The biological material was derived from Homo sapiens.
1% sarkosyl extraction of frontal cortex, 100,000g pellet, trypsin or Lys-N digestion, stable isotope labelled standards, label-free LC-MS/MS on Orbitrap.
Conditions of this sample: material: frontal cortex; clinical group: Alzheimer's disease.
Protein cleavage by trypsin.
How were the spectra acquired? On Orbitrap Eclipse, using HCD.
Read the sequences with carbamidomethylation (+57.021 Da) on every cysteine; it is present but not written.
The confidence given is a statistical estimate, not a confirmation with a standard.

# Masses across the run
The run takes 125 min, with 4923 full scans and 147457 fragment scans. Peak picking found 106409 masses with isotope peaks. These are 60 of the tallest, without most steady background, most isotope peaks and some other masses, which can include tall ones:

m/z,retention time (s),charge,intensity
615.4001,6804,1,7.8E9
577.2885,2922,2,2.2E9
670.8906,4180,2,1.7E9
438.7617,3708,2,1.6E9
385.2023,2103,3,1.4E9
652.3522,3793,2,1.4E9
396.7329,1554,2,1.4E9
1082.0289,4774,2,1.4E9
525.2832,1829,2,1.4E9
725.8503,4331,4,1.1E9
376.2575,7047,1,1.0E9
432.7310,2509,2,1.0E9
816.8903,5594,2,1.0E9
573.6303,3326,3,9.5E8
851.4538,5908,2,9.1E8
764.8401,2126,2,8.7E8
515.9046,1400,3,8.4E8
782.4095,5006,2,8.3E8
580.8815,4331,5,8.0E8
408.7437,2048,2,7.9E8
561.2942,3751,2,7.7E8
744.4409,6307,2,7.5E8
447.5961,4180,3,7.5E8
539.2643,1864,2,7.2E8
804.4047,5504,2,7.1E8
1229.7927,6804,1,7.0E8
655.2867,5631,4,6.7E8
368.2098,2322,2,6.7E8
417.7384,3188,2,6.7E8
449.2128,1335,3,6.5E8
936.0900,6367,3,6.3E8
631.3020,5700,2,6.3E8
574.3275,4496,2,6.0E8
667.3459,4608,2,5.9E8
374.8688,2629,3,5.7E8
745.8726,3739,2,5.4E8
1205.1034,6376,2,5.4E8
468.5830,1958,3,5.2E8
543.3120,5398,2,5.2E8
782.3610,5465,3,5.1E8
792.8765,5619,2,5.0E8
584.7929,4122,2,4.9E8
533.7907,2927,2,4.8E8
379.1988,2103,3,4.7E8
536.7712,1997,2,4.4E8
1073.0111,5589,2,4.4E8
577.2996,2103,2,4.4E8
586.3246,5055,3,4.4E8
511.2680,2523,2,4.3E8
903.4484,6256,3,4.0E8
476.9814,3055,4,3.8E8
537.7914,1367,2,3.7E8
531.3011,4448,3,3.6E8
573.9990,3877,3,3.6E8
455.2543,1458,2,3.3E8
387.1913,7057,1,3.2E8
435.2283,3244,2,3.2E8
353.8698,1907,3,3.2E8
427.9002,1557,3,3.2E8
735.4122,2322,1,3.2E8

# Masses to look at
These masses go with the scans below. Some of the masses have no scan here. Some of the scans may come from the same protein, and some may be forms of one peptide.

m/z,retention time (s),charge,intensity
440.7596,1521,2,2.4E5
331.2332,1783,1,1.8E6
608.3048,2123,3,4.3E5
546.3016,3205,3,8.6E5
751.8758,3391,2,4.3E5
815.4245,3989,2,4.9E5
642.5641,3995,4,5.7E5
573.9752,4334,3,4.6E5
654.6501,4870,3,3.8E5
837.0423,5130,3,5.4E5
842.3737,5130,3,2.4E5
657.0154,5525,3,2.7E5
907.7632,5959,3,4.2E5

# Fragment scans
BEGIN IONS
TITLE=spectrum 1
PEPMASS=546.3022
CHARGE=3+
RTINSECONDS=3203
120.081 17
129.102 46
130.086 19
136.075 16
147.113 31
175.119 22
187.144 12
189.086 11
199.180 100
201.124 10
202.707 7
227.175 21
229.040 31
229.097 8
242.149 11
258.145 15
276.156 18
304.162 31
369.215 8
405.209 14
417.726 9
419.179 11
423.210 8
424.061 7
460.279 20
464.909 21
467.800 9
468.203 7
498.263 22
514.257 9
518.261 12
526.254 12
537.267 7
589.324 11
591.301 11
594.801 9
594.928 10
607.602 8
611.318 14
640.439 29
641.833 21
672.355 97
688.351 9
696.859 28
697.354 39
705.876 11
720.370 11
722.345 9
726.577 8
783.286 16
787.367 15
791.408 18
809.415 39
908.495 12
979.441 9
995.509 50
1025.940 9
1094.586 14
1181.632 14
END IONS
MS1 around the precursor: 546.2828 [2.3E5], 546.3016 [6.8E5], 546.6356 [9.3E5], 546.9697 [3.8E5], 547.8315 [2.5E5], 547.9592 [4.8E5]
Peak labels: y1-18 129.10 | y1-17 130.09 | y1 147.11 | internal TS 189.09 | a2 199.18 | b2 227.18 | internal LQ 242.15 | y2-18 258.15 | y2 276.16 | y7(2+) 405.21 | y4 460.28 | y9(2+) 498.26 | internal PDAIE 526.25 | b11(2+) 589.32 | y11(2+) 591.30 | y12(2+) 641.83 | y6 672.36 | y13-18(2+) 696.86 | y13-17(2+) 697.35 | y13(2+) 705.88 | y7-18 791.41 | y7 809.42 | y8 908.50 | y9 995.51 | y10 1094.59 | y11 1181.63
Best hit: LLQTSVSVHPDAIEK (prob. 99%)
Source protein: ELMO domain-containing protein 1 (ELMOD1, Q8N336)

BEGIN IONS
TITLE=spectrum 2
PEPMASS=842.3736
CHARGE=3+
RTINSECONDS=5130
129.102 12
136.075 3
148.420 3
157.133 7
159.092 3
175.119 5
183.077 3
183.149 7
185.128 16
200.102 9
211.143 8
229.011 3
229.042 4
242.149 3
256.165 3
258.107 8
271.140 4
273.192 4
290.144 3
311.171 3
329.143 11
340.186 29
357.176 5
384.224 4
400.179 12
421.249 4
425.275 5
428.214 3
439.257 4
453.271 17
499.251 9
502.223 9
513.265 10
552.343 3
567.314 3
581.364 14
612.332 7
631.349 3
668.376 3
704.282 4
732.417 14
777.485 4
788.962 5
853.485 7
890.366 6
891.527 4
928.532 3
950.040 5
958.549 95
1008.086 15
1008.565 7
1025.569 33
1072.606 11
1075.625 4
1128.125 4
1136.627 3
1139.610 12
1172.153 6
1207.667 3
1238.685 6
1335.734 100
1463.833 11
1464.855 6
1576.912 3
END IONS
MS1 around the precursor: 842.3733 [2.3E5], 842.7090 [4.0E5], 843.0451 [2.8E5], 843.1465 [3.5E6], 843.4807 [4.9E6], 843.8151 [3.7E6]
Peak labels: imm W 159.09 | y1 175.12 | b2 242.15 | y2 290.14 | y4 502.22 | b5 567.31 | y6 704.28 | y7 890.37
Best hit: LQEVPHEGPM[+15.9949]CDLLWSDPDDR (prob. 90%)
Source protein: Serine/threonine-protein phosphatase 2A catalytic subunit alpha isoform (PPP2CA, P67775) (or a close relative)

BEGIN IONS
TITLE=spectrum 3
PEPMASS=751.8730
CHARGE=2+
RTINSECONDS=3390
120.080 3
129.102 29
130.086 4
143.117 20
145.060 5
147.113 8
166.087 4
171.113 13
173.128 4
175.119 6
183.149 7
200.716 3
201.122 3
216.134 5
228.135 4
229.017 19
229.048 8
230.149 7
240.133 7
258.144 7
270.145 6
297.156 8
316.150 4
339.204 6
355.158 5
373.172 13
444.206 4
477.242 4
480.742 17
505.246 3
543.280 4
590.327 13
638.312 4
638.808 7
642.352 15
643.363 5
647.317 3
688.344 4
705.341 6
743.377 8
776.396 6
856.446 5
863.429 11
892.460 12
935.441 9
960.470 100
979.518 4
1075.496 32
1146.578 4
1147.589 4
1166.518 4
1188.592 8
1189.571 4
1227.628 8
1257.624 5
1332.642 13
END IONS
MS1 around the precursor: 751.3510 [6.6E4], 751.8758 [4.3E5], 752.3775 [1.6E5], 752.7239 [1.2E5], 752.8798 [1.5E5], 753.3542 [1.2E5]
Peak labels: a2 143.12 | internal GS 145.06 | b2 171.11 | internal SL-28 173.13 | y1 175.12 | internal SL 201.12 | b3 228.14 | internal GSL-18 240.13 | internal GSL 258.14 | b4-18 297.16 | internal SLD 316.15 | internal GSLD 373.17 | y4 477.24 | y9(2+) 480.74 | b6 543.28 | y5 590.33 | y12(2+) 638.31 | y6 705.34 | precursor-17(2+) 743.38 | y7 776.40 | y8 863.43 | y9 960.47 | y10 1075.50 | y11 1188.59 | y12-18 1257.62 | y13 1332.64
Best hit: AVGSLDPSADLSSQR (prob. 99%)
Source protein: Receptor-type tyrosine-protein phosphatase T (PTPRT, O14522)

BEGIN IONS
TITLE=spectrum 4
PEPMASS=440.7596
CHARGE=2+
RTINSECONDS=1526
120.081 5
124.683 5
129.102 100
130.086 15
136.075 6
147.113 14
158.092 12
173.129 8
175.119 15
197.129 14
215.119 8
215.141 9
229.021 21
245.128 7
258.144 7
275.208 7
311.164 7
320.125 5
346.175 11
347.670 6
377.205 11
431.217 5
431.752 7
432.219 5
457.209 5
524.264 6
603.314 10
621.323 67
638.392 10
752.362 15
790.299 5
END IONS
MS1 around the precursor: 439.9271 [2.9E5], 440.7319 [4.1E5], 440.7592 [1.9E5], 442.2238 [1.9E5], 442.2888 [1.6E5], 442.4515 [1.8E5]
Peak labels: none made
Best hit: no confident match

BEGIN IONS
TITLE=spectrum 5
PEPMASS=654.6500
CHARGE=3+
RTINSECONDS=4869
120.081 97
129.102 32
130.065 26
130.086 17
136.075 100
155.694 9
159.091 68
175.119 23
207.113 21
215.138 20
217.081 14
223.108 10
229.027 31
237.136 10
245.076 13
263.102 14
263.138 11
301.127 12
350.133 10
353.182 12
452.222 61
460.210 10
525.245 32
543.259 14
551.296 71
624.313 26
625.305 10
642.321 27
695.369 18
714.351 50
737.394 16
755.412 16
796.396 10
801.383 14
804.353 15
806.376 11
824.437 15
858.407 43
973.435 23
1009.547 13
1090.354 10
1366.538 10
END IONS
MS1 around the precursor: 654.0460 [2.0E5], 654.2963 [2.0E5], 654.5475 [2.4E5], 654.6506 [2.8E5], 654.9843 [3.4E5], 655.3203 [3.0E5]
Peak labels: imm F 120.08 | imm Y 136.08 | y1 175.12 | a2 215.14 | internal HV 237.14 | internal FD 263.10 | internal YV 263.14 | internal YH 301.13 | internal SFD 350.13 | y3 452.22 | b4-18 525.25 | b4 543.26 | y4 551.30 | b5-18 624.31 | b5 642.32 | y5 714.35 | b6-18 737.39 | b6 755.41 | y6 801.38 | b7-18 824.44 | y7 858.41 | y8 973.44
Best hit: ELYHVISFDGSYVNYR (prob. 99%)
Source protein: DNA-directed RNA polymerase II subunit RPB1 (POLR2A, P24928)

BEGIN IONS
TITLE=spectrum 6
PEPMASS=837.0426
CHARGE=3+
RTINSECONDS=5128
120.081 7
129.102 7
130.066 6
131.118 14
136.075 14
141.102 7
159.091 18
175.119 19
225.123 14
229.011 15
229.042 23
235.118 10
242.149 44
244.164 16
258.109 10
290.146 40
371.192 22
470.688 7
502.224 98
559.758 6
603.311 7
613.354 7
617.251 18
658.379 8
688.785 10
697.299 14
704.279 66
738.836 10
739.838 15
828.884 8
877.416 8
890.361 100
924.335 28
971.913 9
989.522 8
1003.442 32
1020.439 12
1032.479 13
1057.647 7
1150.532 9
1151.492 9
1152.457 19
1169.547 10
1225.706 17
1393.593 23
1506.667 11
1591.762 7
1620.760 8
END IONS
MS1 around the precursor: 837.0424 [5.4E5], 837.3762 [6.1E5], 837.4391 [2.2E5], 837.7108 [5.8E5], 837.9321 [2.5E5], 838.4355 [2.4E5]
Against scan 2, this peptide measures about 15.99 Da lighter. The peaks in common include scan 2's b2, y1, y2, y4, y6 and y7.
Peak labels: imm W 159.09 | y1 175.12 | b2-17 225.12 | internal PH 235.12 | b2 242.15 | internal QE 258.11 | y2 290.15 | b3 371.19 | y4 502.22 | b10(2+) 559.76 | y5 617.25 | b12-17(2+) 688.79 | b12(2+) 697.30 | y6 704.28 | y7 890.36 | y16(2+) 971.91 | y8 1003.44 | y17(2+) 1020.44 | b12 1393.59 | b13 1506.67
Best hit: LQEVPHEGPMCDLLWSDPDDR (prob. 99%)
Source protein: Serine/threonine-protein phosphatase 2A catalytic subunit alpha isoform (PPP2CA, P67775) (or a close relative)

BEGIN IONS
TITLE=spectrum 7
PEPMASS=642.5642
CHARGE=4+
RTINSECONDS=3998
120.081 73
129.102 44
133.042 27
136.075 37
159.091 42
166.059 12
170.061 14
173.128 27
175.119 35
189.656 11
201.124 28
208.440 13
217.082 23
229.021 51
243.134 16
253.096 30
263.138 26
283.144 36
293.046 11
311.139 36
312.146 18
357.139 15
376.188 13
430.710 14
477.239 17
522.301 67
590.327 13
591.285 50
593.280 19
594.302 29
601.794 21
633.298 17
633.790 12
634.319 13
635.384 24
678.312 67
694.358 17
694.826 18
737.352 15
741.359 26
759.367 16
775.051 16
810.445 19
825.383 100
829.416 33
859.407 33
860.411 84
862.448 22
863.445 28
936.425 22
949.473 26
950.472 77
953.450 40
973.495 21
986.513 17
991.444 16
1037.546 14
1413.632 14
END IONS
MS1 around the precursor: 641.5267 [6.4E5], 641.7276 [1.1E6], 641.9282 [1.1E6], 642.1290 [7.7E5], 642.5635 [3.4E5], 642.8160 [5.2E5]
Peak labels: imm F 120.08 | a2 173.13 | y1 175.12 | b2 201.12 | y3 376.19 | y4 477.24 | y5 591.29 | y6 678.31 | y7 825.38 | y8-17 936.43 | y8 953.45
Best hit: ISELEFHTDKVDSIQFSNTSNR (prob. 90%)
Source protein: PH-interacting protein (PHIP, Q8WWQ0)

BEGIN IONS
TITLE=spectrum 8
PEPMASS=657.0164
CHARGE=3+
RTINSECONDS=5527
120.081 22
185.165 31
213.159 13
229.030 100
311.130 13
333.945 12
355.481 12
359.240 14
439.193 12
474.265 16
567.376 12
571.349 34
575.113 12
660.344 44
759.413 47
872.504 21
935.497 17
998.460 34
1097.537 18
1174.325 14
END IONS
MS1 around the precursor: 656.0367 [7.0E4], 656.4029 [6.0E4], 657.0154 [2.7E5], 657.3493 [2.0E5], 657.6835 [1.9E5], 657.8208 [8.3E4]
Peak labels: imm F 120.08 | a2 185.17 | b2 213.16 | y3 359.24 | y4 474.27 | y5 660.34 | y6 759.41 | y7 872.50 | y17(2+) 935.50 | b10 998.46 | b11 1097.54
Best hit: VLFSAGHDGNVIVWDLAR (prob. 90%)
Source protein: PH-interacting protein (PHIP, Q8WWQ0)

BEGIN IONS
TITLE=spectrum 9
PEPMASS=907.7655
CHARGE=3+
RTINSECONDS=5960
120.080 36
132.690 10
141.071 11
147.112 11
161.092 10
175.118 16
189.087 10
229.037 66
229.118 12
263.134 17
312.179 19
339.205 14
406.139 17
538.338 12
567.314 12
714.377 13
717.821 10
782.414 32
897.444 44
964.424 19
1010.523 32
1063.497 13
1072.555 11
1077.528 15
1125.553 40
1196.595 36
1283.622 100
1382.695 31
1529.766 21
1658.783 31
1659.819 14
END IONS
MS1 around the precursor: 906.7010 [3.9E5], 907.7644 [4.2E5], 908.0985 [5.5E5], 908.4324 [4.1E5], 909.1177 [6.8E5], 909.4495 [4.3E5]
Peak labels: imm F 120.08 | a2 161.09 | y1 175.12 | b2 189.09 | internal VE 229.12 | y2 312.18 | internal PIQ 339.21 | b4 406.14 | y4 538.34 | internal PIQVE 567.31 | y6 782.41 | y7 897.44 | b9 964.42 | y8 1010.52 | b10 1063.50 | y9 1125.55 | y10 1196.60 | y11 1283.62 | y12 1382.70 | y13 1529.77 | y14 1658.78
Best hit: TSGCYGPIQVEFVSADIDEDIIHR (prob. 99%)
Source protein: Receptor-type tyrosine-protein phosphatase T (PTPRT, O14522)

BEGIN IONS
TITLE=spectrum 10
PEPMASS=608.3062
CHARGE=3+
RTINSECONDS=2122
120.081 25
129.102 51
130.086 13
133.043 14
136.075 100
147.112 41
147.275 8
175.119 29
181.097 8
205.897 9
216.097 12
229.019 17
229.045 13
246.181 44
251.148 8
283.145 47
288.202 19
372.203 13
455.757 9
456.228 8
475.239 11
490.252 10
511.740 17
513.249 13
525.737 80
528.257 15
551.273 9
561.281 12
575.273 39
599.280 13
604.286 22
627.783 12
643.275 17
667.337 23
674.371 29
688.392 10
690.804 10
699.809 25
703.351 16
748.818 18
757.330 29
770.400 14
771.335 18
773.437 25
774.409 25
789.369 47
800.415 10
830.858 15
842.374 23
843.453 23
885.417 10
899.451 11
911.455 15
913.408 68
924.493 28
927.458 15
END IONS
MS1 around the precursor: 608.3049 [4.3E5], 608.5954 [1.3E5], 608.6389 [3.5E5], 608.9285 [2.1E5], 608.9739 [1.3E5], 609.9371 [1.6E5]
Peak labels: y1-18 129.10 | y1-17 130.09 | y1 147.11 | y2 246.18 | a3 372.20 | y8(2+) 455.76 | y4 490.25 | b10(2+) 525.74 | b4 528.26 | y5 561.28 | b11(2+) 575.27 | b5 643.28 | b13(2+) 667.34 | y6 674.37 | y14-18(2+) 703.35 | b7 771.34 | y7 773.44 | b15(2+) 789.37 | b8 842.37 | a9 885.42 | b9 913.41
Best hit: RNEQN[+0.9840]GAAAHVIAEDVK (prob. 95%)
Source protein: DNA-directed RNA polymerase II subunit RPB1 (POLR2A, P24928)

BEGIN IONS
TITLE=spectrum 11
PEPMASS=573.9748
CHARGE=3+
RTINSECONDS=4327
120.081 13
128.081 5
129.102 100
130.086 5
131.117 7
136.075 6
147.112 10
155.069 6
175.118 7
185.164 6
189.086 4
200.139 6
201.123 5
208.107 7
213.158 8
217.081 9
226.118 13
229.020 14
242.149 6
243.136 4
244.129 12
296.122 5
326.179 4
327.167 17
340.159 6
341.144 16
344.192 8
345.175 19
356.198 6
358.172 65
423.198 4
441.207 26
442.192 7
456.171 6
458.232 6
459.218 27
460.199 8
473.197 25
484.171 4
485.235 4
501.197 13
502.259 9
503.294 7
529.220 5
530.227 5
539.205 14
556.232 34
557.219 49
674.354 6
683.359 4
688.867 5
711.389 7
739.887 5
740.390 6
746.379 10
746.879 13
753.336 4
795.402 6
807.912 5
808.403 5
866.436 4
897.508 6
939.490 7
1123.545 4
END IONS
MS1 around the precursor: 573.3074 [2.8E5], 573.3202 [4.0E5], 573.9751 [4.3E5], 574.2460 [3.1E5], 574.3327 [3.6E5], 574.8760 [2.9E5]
Peak labels: y1-18 129.10 | y1-17 130.09 | imm Y 136.08 | y1 147.11 | b2 242.15 | y12(2+) 739.89 | y12(2+) iso1 740.39 | y6 753.34 | y13-17(2+) 795.40 | y9 1123.55
Best hit: LQLELEKLQADYEK (prob. 90%)
Source protein: Kinesin heavy chain isoform 5A (KIF5A, Q12840)

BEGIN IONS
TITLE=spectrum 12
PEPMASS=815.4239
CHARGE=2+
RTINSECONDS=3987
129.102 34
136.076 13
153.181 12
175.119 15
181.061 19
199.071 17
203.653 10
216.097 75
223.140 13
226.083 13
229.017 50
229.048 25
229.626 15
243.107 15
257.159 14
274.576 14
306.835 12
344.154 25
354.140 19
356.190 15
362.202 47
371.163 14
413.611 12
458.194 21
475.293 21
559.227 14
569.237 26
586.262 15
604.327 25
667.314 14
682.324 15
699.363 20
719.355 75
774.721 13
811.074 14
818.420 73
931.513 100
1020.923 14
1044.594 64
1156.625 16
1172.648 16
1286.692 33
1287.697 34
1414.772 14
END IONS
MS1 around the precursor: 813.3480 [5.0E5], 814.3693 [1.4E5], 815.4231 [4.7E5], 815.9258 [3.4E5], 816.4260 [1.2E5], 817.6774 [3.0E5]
Peak labels: y1-18 129.10 | b2-17 199.07 | b2 216.10 | internal QN 243.11 | y2-18 257.16 | b3 344.15 | internal NQL 356.19 | y3 362.20 | b4 458.19 | y4 475.29 | b5-17 569.24 | b5 586.26 | y5 604.33 | b6-17 682.32 | y12-17(2+) 699.36 | y6 719.36 | y7 818.42 | y8 931.51 | y9 1044.59 | y10 1172.65 | y11 1286.69 | y11 iso1 1287.70 | y12 1414.77
Best hit: SQQNQLLVDELSQK (prob. 99%)
Source protein: Kinesin heavy chain isoform 5A (KIF5A, Q12840)

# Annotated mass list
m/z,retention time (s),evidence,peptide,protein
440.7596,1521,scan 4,unassigned,-
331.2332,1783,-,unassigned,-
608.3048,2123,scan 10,RNEQN[+0.9840]GAAAHVIAEDVK,POLR2A
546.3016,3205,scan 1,LLQTSVSVHPDAIEK,ELMOD1
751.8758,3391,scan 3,AVGSLDPSADLSSQR,PTPRT
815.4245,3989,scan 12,SQQNQLLVDELSQK,KIF5A
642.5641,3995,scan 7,ISELEFHTDKVDSIQFSNTSNR,PHIP
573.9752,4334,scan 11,LQLELEKLQADYEK,KIF5A
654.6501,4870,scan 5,ELYHVISFDGSYVNYR,POLR2A
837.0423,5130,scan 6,LQEVPHEGPMCDLLWSDPDDR,PPP2CA (or a close relative)
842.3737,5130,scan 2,LQEVPHEGPM[+15.9949]CDLLWSDPDDR,PPP2CA (or a close relative)
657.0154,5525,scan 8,VLFSAGHDGNVIVWDLAR,PHIP
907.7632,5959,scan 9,TSGCYGPIQVEFVSADIDEDIIHR,PTPRT

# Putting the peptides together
- Scans 3 and 9: 2 peptides of Receptor-type tyrosine-protein phosphatase T (PTPRT, O14522). These scans cover residues 525-539 and 1292-1315 of its 1441 residues.
- Scans 5 and 10: 2 peptides of DNA-directed RNA polymerase II subunit RPB1 (POLR2A, P24928). These scans cover residues 292-308 and 1381-1396 of its 1970 residues.
- Scans 7 and 8: 2 peptides of PH-interacting protein (PHIP, Q8WWQ0). These scans cover residues 358-379 and 481-498 of its 1821 residues.
- Scans 11 and 12: 2 peptides of Kinesin heavy chain isoform 5A (KIF5A, Q12840). These scans cover residues 509-522 and 738-751 of its 1032 residues.